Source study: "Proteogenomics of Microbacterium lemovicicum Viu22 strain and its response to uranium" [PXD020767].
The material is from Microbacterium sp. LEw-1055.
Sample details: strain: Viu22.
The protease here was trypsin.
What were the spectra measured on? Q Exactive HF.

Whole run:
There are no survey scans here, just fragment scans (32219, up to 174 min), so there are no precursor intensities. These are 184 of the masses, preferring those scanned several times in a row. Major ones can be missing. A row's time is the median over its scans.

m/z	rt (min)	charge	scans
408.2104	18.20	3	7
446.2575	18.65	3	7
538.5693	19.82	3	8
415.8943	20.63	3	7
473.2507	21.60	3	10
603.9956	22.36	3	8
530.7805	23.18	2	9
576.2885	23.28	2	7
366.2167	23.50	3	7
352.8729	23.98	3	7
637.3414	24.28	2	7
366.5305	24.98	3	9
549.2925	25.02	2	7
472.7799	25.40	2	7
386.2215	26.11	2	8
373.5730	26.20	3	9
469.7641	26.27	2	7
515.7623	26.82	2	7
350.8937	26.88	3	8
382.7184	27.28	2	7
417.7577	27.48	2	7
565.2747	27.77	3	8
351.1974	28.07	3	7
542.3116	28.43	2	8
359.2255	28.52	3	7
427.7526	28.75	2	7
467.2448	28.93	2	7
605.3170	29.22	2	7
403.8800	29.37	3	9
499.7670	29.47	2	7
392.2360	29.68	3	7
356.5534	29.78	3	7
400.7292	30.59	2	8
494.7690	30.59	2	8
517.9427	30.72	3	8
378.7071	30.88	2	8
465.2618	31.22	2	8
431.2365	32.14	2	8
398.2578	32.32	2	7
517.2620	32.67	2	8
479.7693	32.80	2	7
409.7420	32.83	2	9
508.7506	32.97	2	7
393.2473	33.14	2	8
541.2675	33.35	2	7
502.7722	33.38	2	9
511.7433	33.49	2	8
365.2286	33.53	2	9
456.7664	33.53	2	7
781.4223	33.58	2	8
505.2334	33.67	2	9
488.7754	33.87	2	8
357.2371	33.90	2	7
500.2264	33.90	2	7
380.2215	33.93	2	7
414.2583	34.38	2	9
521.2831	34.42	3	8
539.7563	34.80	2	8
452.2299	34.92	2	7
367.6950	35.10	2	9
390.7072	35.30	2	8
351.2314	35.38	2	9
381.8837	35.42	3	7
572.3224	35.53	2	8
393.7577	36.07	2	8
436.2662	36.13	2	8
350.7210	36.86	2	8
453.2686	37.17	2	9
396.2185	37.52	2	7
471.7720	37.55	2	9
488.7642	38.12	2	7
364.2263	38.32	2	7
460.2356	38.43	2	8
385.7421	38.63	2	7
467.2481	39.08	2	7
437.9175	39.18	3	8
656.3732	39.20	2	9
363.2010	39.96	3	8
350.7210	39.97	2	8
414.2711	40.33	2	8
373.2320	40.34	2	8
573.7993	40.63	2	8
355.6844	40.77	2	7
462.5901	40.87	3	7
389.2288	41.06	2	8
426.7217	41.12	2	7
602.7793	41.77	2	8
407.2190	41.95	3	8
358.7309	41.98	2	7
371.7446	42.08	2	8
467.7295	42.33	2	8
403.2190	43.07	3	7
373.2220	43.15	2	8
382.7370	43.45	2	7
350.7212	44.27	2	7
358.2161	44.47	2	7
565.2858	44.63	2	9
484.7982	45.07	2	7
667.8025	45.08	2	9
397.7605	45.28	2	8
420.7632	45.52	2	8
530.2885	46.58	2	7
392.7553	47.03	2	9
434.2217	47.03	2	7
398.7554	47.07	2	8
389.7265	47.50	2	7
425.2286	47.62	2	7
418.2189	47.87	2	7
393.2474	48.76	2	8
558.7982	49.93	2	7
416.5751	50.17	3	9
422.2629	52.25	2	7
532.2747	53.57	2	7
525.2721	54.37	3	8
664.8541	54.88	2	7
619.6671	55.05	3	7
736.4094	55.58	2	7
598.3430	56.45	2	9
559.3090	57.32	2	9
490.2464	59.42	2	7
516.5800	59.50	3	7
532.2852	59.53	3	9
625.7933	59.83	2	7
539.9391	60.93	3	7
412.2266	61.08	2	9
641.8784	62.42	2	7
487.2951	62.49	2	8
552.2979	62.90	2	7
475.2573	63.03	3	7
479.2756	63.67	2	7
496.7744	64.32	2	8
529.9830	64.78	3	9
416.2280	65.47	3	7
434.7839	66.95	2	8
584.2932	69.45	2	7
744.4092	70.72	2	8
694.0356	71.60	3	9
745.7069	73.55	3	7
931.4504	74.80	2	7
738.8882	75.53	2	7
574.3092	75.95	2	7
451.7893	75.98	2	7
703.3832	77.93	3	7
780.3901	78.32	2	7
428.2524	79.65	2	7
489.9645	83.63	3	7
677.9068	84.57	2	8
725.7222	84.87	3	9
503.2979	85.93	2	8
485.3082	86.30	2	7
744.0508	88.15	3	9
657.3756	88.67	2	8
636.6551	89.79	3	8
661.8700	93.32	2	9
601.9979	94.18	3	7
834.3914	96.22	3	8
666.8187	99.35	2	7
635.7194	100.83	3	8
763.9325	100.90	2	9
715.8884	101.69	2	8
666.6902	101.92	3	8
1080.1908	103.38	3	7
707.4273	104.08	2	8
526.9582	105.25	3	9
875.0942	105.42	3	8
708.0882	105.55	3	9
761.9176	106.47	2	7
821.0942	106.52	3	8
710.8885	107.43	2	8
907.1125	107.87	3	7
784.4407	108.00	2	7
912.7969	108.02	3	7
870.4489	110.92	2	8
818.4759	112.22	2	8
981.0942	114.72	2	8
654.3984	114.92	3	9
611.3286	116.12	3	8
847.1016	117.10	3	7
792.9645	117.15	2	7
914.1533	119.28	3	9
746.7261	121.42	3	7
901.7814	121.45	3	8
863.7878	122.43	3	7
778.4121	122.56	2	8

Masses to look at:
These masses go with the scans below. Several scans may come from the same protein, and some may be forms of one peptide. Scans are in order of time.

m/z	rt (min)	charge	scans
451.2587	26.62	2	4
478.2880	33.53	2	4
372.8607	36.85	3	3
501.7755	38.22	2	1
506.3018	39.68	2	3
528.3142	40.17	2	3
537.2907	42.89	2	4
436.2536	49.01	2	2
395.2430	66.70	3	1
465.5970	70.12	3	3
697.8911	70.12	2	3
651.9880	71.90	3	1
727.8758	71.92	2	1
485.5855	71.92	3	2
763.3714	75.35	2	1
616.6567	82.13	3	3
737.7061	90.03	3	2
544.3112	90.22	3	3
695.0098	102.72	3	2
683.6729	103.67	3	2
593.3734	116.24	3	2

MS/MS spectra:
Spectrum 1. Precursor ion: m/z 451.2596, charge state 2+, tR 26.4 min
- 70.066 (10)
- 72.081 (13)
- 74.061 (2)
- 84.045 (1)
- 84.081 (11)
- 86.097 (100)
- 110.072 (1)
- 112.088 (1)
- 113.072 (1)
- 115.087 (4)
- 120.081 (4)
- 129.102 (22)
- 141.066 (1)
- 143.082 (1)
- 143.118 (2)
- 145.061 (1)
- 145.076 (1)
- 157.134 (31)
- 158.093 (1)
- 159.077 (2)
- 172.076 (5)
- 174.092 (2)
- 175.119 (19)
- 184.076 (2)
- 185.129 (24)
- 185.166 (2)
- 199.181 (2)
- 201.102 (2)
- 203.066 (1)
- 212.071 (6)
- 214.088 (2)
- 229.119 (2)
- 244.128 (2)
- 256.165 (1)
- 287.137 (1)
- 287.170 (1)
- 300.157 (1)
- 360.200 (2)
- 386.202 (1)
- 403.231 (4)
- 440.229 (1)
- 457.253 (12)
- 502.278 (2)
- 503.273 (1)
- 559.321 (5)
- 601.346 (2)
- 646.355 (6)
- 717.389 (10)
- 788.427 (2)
Sequence: LAASGVVER
Confidence: firm, 99%
Source protein: Homoserine dehydrogenase (NS220_16740, A0A147ETA1, Microbacterium testaceum)
Marked peaks: 175.119 [y1+], 403.231 [y3+], 559.321 [y5+], 646.355 [y6+], 717.389 [y7+], 788.427 [y8+], 185.129 [b2+], 256.165 [b3+], 158.093 [y1-NH3+], 287.137 [y2-NH3+], 386.202 [y3-NH3+], 157.134 [a2+], 115.087 [int(AA-CO)], 141.066 [int(AS-H2O)], 143.082 [int(AA)], 145.061 [int(SG)], 159.077 [int(AS)], 229.119 [int(VE)], 244.128 [int(SGV)], 72.081 [immonium V], 84.045 [immonium E-H2O], 86.097 [immonium L/I], 112.088 [immonium R-NH3]

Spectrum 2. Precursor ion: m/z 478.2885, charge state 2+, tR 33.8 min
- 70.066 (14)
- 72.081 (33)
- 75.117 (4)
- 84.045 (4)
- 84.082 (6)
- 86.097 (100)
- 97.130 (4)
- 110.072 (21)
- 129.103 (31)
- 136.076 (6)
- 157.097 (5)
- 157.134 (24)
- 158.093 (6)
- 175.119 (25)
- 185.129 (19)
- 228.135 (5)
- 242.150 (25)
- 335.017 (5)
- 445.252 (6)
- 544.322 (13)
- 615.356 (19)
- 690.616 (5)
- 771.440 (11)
Sequence: LAGVAVAAQR
Confidence: firm, 99%
Marked peaks: 175.119 [y1+], 445.252 [y4+], 544.322 [y5+], 615.356 [y6+], 771.440 [y8+], 185.129 [b2+], 242.150 [b3+], 158.093 [y1-NH3+], 157.134 [a2+], 129.103 [int(GV-CO)], 157.097 [int(GV)], 228.135 [int(AGV)], 72.081 [immonium V], 84.045 [immonium Q-NH3], 86.097 [immonium L/I]

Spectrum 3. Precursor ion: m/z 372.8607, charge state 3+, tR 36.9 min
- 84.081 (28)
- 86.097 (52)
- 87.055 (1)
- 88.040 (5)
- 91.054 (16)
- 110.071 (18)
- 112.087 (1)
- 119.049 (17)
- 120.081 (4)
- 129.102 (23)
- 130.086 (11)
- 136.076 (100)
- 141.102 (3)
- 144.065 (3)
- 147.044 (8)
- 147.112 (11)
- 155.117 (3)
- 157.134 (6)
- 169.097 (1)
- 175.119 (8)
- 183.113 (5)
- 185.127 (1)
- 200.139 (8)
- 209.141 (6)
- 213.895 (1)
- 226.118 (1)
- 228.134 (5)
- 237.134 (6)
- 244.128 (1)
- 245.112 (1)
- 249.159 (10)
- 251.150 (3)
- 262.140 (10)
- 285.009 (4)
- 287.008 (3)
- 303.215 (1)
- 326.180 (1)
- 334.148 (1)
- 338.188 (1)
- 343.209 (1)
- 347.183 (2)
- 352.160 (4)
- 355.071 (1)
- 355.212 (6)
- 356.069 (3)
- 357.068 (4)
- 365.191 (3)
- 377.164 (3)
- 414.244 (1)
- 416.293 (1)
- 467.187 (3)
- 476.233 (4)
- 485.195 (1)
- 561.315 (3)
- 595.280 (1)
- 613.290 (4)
Sequence: YINIHVDDK
Confidence: firm, 99%
Marked peaks: 147.112 [y1+], 262.140 [y2+], 377.164 [y3+], 476.233 [y4+], 613.290 [y5+], 129.102 [y1-H2O+], 130.086 [y1-NH3+], 244.128 [y2-H2O+], 245.112 [y2-NH3+], 595.280 [y5-H2O+], 249.159 [a2+], 200.139 [int(IN-CO)], 209.141 [int(HV-CO)], 228.134 [int(IN)], 237.134 [int(HV)], 251.150 [int(IH)], 352.160 [int(HVD)], 365.191 [int(NIH)], 467.187 [int(HVDD)], 84.081 [immonium K-NH3], 86.097 [immonium L/I], 87.055 [immonium N], 88.040 [immonium D], 110.071 [immonium H], 136.076 [immonium Y]

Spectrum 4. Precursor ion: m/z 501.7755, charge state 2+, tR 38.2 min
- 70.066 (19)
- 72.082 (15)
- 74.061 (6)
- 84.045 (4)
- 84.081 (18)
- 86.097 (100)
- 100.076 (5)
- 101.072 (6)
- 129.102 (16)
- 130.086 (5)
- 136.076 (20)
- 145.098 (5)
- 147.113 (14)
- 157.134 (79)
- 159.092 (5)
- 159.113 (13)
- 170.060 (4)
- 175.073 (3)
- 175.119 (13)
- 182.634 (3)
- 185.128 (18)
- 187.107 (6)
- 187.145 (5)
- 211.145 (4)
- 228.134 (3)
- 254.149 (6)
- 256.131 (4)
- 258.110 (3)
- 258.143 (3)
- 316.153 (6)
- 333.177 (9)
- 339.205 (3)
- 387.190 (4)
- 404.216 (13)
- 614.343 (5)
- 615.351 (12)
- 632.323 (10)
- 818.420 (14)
Sequence: ALSVEVAGEK
Confidence: firm, 99%
Marked peaks: 147.113 [y1+], 333.177 [y3+], 404.216 [y4+], 632.323 [y6+], 818.420 [y8+], 185.128 [b2+], 129.102 [y1-H2O+], 130.086 [y1-NH3+], 258.143 [y2-H2O+], 316.153 [y3-NH3+], 387.190 [y4-NH3+], 254.149 [b3-H2O+], 157.134 [a2+], 159.113 [int(SV-CO)], 187.107 [int(SV)], 228.134 [int(VAG)], 258.110 [int(AGE)], 72.082 [immonium V], 84.045 [immonium E-H2O], 84.081 [immonium K-NH3], 86.097 [immonium L/I]

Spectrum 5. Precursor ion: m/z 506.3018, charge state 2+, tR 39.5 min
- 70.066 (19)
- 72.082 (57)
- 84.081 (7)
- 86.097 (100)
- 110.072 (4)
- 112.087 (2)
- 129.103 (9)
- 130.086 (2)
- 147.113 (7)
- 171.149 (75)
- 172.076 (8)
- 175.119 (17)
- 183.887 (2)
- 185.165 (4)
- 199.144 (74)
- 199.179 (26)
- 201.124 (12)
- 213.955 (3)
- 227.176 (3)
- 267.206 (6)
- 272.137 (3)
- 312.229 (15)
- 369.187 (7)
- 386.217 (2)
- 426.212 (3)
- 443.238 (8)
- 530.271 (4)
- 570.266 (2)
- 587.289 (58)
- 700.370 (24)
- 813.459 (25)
Sequence: VVIIGSGPNR
Confidence: firm, 99%
Source protein: Carbamoyl phosphate synthase large chain (carB, A0A147F5A9, Microbacterium testaceum)
Marked peaks: 175.119 [y1+], 386.217 [y3+], 443.238 [y4+], 530.271 [y5+], 587.289 [y6+], 700.370 [y7+], 813.459 [y8+], 199.144 [b2+], 312.229 [b3+], 272.137 [y2-NH3+], 369.187 [y3-NH3+], 426.212 [y4-NH3+], 570.266 [y6-NH3+], 171.149 [a2+], 199.179 [int(II-CO)], 227.176 [int(II)], 70.066 [immonium P], 72.082 [immonium V], 86.097 [immonium L/I], 112.087 [immonium R-NH3]

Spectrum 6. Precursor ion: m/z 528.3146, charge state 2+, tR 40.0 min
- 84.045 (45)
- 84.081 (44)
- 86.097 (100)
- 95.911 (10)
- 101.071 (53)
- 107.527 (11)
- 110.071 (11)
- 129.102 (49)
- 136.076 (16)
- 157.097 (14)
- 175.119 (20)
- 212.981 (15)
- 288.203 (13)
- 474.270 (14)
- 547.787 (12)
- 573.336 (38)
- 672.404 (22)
Sequence: VGVQVVTPTR
Confidence: firm, 99%
Source protein: Chaperone protein DnaJ (dnaJ, A0A147FBS4, Microbacterium testaceum)
Marked peaks: 175.119 [y1+], 474.270 [y4+], 573.336 [y5+], 672.404 [y6+], 157.097 [b2+], 129.102 [a2+], 84.045 [immonium Q-NH3], 101.071 [immonium Q]

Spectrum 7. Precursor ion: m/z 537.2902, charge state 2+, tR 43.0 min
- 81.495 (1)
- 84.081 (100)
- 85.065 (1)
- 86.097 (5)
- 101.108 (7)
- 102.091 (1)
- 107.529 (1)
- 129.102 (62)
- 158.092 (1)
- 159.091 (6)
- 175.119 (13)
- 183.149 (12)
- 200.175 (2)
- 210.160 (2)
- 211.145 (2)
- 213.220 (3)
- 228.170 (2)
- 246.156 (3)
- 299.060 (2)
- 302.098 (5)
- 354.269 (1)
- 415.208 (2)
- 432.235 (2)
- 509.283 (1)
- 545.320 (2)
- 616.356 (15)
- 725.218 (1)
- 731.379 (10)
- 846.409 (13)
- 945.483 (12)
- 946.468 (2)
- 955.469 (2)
Sequence: KVDDALWAR
Confidence: firm, 99%
Source protein: ATPase (RSA3_12130, A0A147F626, Microbacterium testaceum)
Marked peaks: 175.119 [y1+], 246.156 [y2+], 432.235 [y3+], 545.320 [y4+], 616.356 [y5+], 731.379 [y6+], 846.409 [y7+], 945.483 [y8+], 228.170 [b2+], 158.092 [y1-NH3+], 415.208 [y3-NH3+], 210.160 [b2-H2O+], 211.145 [b2-NH3+], 101.108 [a1+], 200.175 [a2+], 302.098 [int(DDA)], 84.081 [immonium K-NH3], 86.097 [immonium L/I], 159.091 [immonium W]

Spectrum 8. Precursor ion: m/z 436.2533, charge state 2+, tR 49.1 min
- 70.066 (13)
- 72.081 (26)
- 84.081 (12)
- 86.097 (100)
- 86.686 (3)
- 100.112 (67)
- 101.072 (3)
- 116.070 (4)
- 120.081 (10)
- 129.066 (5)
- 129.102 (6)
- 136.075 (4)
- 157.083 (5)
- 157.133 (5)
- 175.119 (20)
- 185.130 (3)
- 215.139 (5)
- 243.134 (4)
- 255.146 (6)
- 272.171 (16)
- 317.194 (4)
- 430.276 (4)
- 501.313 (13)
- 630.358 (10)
Sequence: GALEALAAR
Confidence: firm, 99%
Marked peaks: 175.119 [y1+], 317.194 [y3+], 430.276 [y4+], 501.313 [y5+], 630.358 [y6+], 129.066 [b2+], 101.072 [a2+], 157.133 [int(AL-CO)], 185.130 [int(AL)], 215.139 [int(LE-CO)], 243.134 [int(LE)], 86.097 [immonium L/I]

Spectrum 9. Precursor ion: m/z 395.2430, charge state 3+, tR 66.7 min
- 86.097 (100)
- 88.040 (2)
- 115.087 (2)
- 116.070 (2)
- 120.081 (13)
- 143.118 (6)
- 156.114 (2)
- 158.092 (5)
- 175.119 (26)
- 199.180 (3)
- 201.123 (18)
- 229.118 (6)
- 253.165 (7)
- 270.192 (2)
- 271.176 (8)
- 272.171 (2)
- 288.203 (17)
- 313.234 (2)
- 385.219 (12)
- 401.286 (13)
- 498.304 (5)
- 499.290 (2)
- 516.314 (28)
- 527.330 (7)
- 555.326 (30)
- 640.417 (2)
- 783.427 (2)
Sequence: LRDIGIDIIR
Confidence: firm, 99%
Source protein: Carbamoyl phosphate synthase large chain (carB, A0A147F5A9, Microbacterium testaceum)
Marked peaks: 175.119 [y1+], 288.203 [y2+], 401.286 [y3+], 516.314 [y4+], 270.192 [b2+], 385.219 [b3+], 498.304 [b4+], 555.326 [b5+], 783.427 [b7+], 158.092 [y1-NH3+], 271.176 [y2-NH3+], 499.290 [y4-NH3+], 253.165 [b2-NH3+], 527.330 [a5+], 201.123 [int(DI-CO)], 229.118 [int(DI)], 86.097 [immonium L/I], 88.040 [immonium D]

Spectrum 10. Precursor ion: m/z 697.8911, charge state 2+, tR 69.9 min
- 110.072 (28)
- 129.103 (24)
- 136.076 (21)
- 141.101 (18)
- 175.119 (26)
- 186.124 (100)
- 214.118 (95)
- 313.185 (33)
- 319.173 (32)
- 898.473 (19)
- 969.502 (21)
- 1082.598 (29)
Sequence: NVVLALTHLDGSR
Confidence: firm, 99%
Marked peaks: 175.119 [y1+], 319.173 [y3+], 898.473 [y8+], 969.502 [y9+], 1082.598 [y10+], 214.118 [b2+], 313.185 [b3+], 186.124 [a2+], 110.072 [immonium H]

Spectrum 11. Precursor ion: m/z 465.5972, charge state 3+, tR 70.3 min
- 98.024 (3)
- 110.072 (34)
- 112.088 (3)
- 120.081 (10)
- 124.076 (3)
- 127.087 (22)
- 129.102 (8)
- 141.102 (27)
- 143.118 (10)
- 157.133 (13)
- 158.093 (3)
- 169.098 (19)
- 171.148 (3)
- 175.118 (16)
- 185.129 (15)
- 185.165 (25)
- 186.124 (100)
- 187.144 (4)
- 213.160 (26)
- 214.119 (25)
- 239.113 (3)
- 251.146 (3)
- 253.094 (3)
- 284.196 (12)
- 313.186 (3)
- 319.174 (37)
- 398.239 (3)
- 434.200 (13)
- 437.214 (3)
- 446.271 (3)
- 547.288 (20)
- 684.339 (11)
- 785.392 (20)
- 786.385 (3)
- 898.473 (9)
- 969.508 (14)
The same neutral mass as scan 10, at another charge and at about the same time. Recurring here: scan 10's b2+, b3+, y1+, y3+, y8+ and y9+.
Sequence: NVVLALTHLDGSR
Confidence: firm, 99%
Marked peaks: 175.118 [y1+], 319.174 [y3+], 434.200 [y4+], 547.288 [y5+], 684.339 [y6+], 785.392 [y7+], 898.473 [y8+], 969.508 [y9+], 214.119 [b2+], 313.186 [b3+], 158.093 [y1-NH3+], 186.124 [a2+], 157.133 [int(LA-CO)], 185.129 [int(LA)], 185.165 [int(VL-CO)], 213.160 [int(VL)], 239.113 [int(TH)], 284.196 [int(VLA)], 110.072 [immonium H], 112.088 [immonium R-NH3]

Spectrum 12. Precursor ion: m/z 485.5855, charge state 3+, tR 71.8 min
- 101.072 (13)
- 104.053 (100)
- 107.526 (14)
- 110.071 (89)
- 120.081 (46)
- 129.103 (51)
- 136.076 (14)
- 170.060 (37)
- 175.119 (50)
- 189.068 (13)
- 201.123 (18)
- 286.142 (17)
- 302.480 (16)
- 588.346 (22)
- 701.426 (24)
Sequence: MGDIAEHIAQLTR
Confidence: good, 90%
Marked peaks: 175.119 [y1+], 588.346 [y5+], 701.426 [y6+], 189.068 [b2+], 286.142 [int(GDI)], 101.072 [immonium Q], 104.053 [immonium M], 110.071 [immonium H]

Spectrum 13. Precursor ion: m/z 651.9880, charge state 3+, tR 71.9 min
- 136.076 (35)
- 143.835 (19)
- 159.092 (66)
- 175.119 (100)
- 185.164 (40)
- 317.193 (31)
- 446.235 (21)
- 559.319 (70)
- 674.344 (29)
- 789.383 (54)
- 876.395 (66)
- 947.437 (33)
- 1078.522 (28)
Sequence: IVAAHDAWAAASDDLEAAR isolated at M+1
Confidence: good, 90%
Marked peaks: 175.119 [y1+], 317.193 [y3+], 446.235 [y4+], 559.319 [y5+], 674.344 [y6+], 789.383 [y7+], 876.395 [y8+], 947.437 [y9+], 185.164 [a2+], 159.092 [immonium W]

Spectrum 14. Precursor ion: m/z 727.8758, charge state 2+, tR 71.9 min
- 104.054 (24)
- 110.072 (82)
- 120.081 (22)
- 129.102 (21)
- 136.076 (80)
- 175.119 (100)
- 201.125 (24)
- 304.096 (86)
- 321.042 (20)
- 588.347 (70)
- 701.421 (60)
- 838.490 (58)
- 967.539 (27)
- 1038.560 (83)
Sequence: MGDIAEHIAQLTR
Confidence: firm, 99%
Marked peaks: 175.119 [y1+], 588.347 [y5+], 838.490 [y7+], 967.539 [y8+], 1038.560 [y9+], 304.096 [b3+], 104.054 [immonium M], 110.072 [immonium H]

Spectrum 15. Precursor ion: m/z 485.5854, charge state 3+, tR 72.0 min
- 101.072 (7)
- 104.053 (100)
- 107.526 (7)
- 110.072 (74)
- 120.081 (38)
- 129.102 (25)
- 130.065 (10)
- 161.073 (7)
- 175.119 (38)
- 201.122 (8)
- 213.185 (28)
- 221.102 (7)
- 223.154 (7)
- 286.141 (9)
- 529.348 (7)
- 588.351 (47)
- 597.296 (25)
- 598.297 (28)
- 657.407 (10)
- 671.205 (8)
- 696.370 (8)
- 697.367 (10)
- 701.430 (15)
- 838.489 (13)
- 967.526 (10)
Same precursor as scan 12 and at about the same time. Recurring here: scan 12's y1+, y5+ and y6+.
Sequence: MGDIAEHIAQLTR
Confidence: good, 90%
Marked peaks: 175.119 [y1+], 588.351 [y5+], 701.430 [y6+], 838.489 [y7+], 967.526 [y8+], 161.073 [a2+], 286.141 [int(GDI)], 101.072 [immonium Q], 104.053 [immonium M], 110.072 [immonium H]
Probably mixed in: LDRPDVVQLLQR, charge 3, m/z 484.62; its peaks: 529.348 [y4+], 597.296 [b5+], 657.407 [y5+], 696.370 [b6+]

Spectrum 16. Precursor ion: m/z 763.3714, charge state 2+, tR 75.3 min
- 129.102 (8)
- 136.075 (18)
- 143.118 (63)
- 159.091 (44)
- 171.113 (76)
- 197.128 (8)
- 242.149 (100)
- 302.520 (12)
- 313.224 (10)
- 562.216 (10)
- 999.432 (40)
Sequence: AVAVWPDYDAYQK
Confidence: good, 90%
Marked peaks: 999.432 [y8+], 171.113 [b2+], 242.149 [b3+], 129.102 [y1-H2O+], 143.118 [a2+], 562.216 [int(PDYDA)], 136.075 [immonium Y], 159.091 [immonium W]

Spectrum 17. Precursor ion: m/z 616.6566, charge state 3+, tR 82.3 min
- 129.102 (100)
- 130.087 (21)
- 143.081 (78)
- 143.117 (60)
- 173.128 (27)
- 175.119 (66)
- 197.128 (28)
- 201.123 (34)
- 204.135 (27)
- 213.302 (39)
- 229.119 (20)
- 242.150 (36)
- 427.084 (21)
Sequence: AAVAAVVDRFDREWSR
Confidence: tentative, 40%
Source protein: FAD:protein FMN transferase (DC432_08940, A0A2T7WGM0, Microbacterium testaceum), if the peptide is right
Marked peaks: 175.119 [y1+], 143.081 [b2+], 242.150 [b3+]

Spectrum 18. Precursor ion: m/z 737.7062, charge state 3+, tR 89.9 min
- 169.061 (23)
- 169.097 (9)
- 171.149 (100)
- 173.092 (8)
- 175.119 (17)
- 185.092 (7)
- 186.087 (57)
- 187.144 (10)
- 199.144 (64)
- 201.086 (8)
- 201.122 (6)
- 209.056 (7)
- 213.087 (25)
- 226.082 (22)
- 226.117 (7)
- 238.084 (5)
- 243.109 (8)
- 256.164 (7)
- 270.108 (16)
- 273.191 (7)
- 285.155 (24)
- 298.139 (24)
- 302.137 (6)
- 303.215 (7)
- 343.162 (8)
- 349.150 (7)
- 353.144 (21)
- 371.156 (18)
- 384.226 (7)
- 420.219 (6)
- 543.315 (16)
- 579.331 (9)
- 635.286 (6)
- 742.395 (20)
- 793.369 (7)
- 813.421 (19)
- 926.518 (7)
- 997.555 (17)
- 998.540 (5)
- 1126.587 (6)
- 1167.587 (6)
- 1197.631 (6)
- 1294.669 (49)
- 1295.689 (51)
Sequence: VVGQYPDGTPAEALAYFERK
Confidence: firm, 99%
Source protein: ATPase (RSA3_12130, A0A147F626, Microbacterium testaceum)
Marked peaks: 303.215 [y2+], 579.331 [y4+], 742.395 [y5+], 813.421 [y6+], 926.518 [y7+], 997.555 [y8+], 1126.587 [y9+], 1197.631 [y10+], 1294.669 [y11+], 199.144 [b2+], 256.164 [b3+], 384.226 [b4+], 171.149 [a2+], 169.097 [int(PA)], 173.092 [int(AE-CO)], 185.092 [int(PD-CO)], 186.087 [int(GQ)], 201.086 [int(AE)], 213.087 [int(PD)], 270.108 [int(PDG)], 285.155 [int(VGQ)], 298.139 [int(PAE)], 349.150 [int(GQY)], 371.156 [int(PDGT)]

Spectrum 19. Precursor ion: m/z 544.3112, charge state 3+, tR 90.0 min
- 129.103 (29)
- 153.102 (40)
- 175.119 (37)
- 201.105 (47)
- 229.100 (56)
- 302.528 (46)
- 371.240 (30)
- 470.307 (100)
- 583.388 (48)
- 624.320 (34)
Sequence: MLHELPVPMIVVPR
Confidence: good, 90%
Source protein: Universal stress protein (NMQ05_14305, A0ACD4B3Q7, Microbacterium maritypicum)
Marked peaks: 175.119 [y1+], 371.240 [y3+], 470.307 [y4+], 583.388 [y5+], 624.320 [b5+], 201.105 [int(PM-CO)], 229.100 [int(PM)]

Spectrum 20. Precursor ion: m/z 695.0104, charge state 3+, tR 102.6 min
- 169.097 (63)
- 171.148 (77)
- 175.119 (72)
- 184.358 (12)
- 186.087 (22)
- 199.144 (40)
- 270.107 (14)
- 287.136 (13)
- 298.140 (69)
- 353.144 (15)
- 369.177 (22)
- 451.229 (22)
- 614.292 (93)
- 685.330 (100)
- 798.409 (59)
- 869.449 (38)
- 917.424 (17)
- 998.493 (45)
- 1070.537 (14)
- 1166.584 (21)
Relative to scan 18, the neutral mass is about 128.09 Da lighter. Shared peaks include that scan's b2+. Shifted by that mass: scan 18's y5+ to 614.292 (y4+ here), y6+ to 685.330 (y5+ here), y8+ to 869.449 (y7+ here), y9+ to 998.493 (y8+ here), y11+ to 1166.584 (y10+ here).
Sequence: VVGQYPDGTPAEALAYFER
Confidence: firm, 99%
Source protein: ATPase (RSA3_12130, A0A147F626, Microbacterium testaceum)
Marked peaks: 175.119 [y1+], 451.229 [y3+], 614.292 [y4+], 685.330 [y5+], 798.409 [y6+], 869.449 [y7+], 998.493 [y8+], 1166.584 [y10+], 199.144 [b2+], 287.136 [y2-NH3+], 171.148 [a2+], 169.097 [int(PA)], 186.087 [int(GQ)], 270.107 [int(PDG)], 298.140 [int(PAE)], 369.177 [int(PAEA)]

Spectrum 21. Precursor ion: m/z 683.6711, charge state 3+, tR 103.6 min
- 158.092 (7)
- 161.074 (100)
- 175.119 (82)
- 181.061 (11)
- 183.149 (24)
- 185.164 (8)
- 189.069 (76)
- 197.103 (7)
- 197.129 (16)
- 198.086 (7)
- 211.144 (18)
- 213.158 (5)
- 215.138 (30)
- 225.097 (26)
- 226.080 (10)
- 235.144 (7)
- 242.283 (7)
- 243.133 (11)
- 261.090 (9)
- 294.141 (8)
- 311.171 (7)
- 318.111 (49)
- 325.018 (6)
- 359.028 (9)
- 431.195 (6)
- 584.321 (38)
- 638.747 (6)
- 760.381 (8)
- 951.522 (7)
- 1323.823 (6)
Sequence: GMEIVYSTEALRDYFVR
Confidence: good, 90%
Source protein: Carbamoyl phosphate synthase large chain (carB, A0A147F5A9, Microbacterium testaceum)
Marked peaks: 175.119 [y1+], 584.321 [y4+], 760.381 [y12++], 189.069 [b2+], 318.111 [b3+], 431.195 [b4+], 158.092 [y1-NH3+], 161.074 [a2+], 185.164 [int(IV-CO)], 213.158 [int(IV)], 215.138 [int(EI-CO)], 243.133 [int(EI)], 261.090 [int(ME)]

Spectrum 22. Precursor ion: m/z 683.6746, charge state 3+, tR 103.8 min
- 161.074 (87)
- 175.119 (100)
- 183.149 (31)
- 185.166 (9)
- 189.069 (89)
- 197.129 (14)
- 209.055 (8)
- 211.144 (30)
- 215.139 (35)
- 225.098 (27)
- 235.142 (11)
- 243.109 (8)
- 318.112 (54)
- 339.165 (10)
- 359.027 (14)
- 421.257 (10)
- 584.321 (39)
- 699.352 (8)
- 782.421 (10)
The same precursor as scan 21 and at about the same time. Recurring here: that scan's b2+, b3+, y1+ and y4+.
Sequence: GMEIVYSTEALRDYFVR
Confidence: good, 90%
Source protein: Carbamoyl phosphate synthase large chain (carB, A0A147F5A9, Microbacterium testaceum)
Marked peaks: 175.119 [y1+], 421.257 [y3+], 584.321 [y4+], 699.352 [y5+], 189.069 [b2+], 318.112 [b3+], 161.074 [a2+]

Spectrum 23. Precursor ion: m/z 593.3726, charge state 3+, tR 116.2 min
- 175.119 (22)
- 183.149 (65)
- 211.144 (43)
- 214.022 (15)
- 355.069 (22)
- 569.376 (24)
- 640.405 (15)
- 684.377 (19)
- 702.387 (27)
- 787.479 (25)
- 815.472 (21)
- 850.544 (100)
Sequence: RFPSLTILPIAPLLAR
Confidence: good, 90%
Marked peaks: 175.119 [y1+], 569.376 [y5+], 640.405 [y6+], 850.544 [y8+], 702.387 [b6+], 815.472 [b7+], 684.377 [b6-H2O+], 787.479 [a7+], 183.149 [int(LP-CO)], 211.144 [int(LP)]

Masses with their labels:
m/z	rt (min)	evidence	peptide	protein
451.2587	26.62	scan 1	LAASGVVER	Homoserine dehydrogenase (A0A147ETA1)
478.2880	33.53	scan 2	LAGVAVAAQR	-
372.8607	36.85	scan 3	YINIHVDDK	-
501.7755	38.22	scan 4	ALSVEVAGEK	-
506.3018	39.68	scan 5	VVIIGSGPNR	carB
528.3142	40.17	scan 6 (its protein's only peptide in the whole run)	VGVQVVTPTR	dnaJ (rests on one peptide)
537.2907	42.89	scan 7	KVDDALWAR	ATPase (A0A147F626)
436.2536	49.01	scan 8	GALEALAAR	-
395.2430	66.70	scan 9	LRDIGIDIIR	carB
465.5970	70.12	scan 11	NVVLALTHLDGSR	-
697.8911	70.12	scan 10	NVVLALTHLDGSR	-
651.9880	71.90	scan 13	IVAAHDAWAAASDDLEAAR isolated at M+1	-
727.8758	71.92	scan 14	MGDIAEHIAQLTR	-
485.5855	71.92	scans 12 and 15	MGDIAEHIAQLTR	-
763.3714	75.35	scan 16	AVAVWPDYDAYQK	-
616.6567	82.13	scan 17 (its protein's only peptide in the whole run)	AAVAAVVDRFDREWSR (only a guess)	FAD:protein FMN transferase (A0A2T7WGM0), if the peptide is right (rests on one peptide)
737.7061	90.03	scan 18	VVGQYPDGTPAEALAYFERK	ATPase (A0A147F626)
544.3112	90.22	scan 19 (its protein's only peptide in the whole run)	MLHELPVPMIVVPR	Universal stress protein (A0ACD4B3Q7) (rests on one peptide)
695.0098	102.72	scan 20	VVGQYPDGTPAEALAYFER	ATPase (A0A147F626)
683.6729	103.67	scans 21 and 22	GMEIVYSTEALRDYFVR	carB
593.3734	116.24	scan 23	RFPSLTILPIAPLLAR	-

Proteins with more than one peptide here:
- Scans 5, 9, 21 and 22: 3 peptides of Carbamoyl phosphate synthase large chain (carB, A0A147F5A9, Microbacterium testaceum). These scans cover residues 264-273, 555-564 and 721-737 of its 1095 residues.
- Scans 7, 18 and 20: 3 peptides of ATPase (RSA3_12130, A0A147F626, Microbacterium testaceum). These scans cover residues 9-28 and 231-239 of its 393 residues.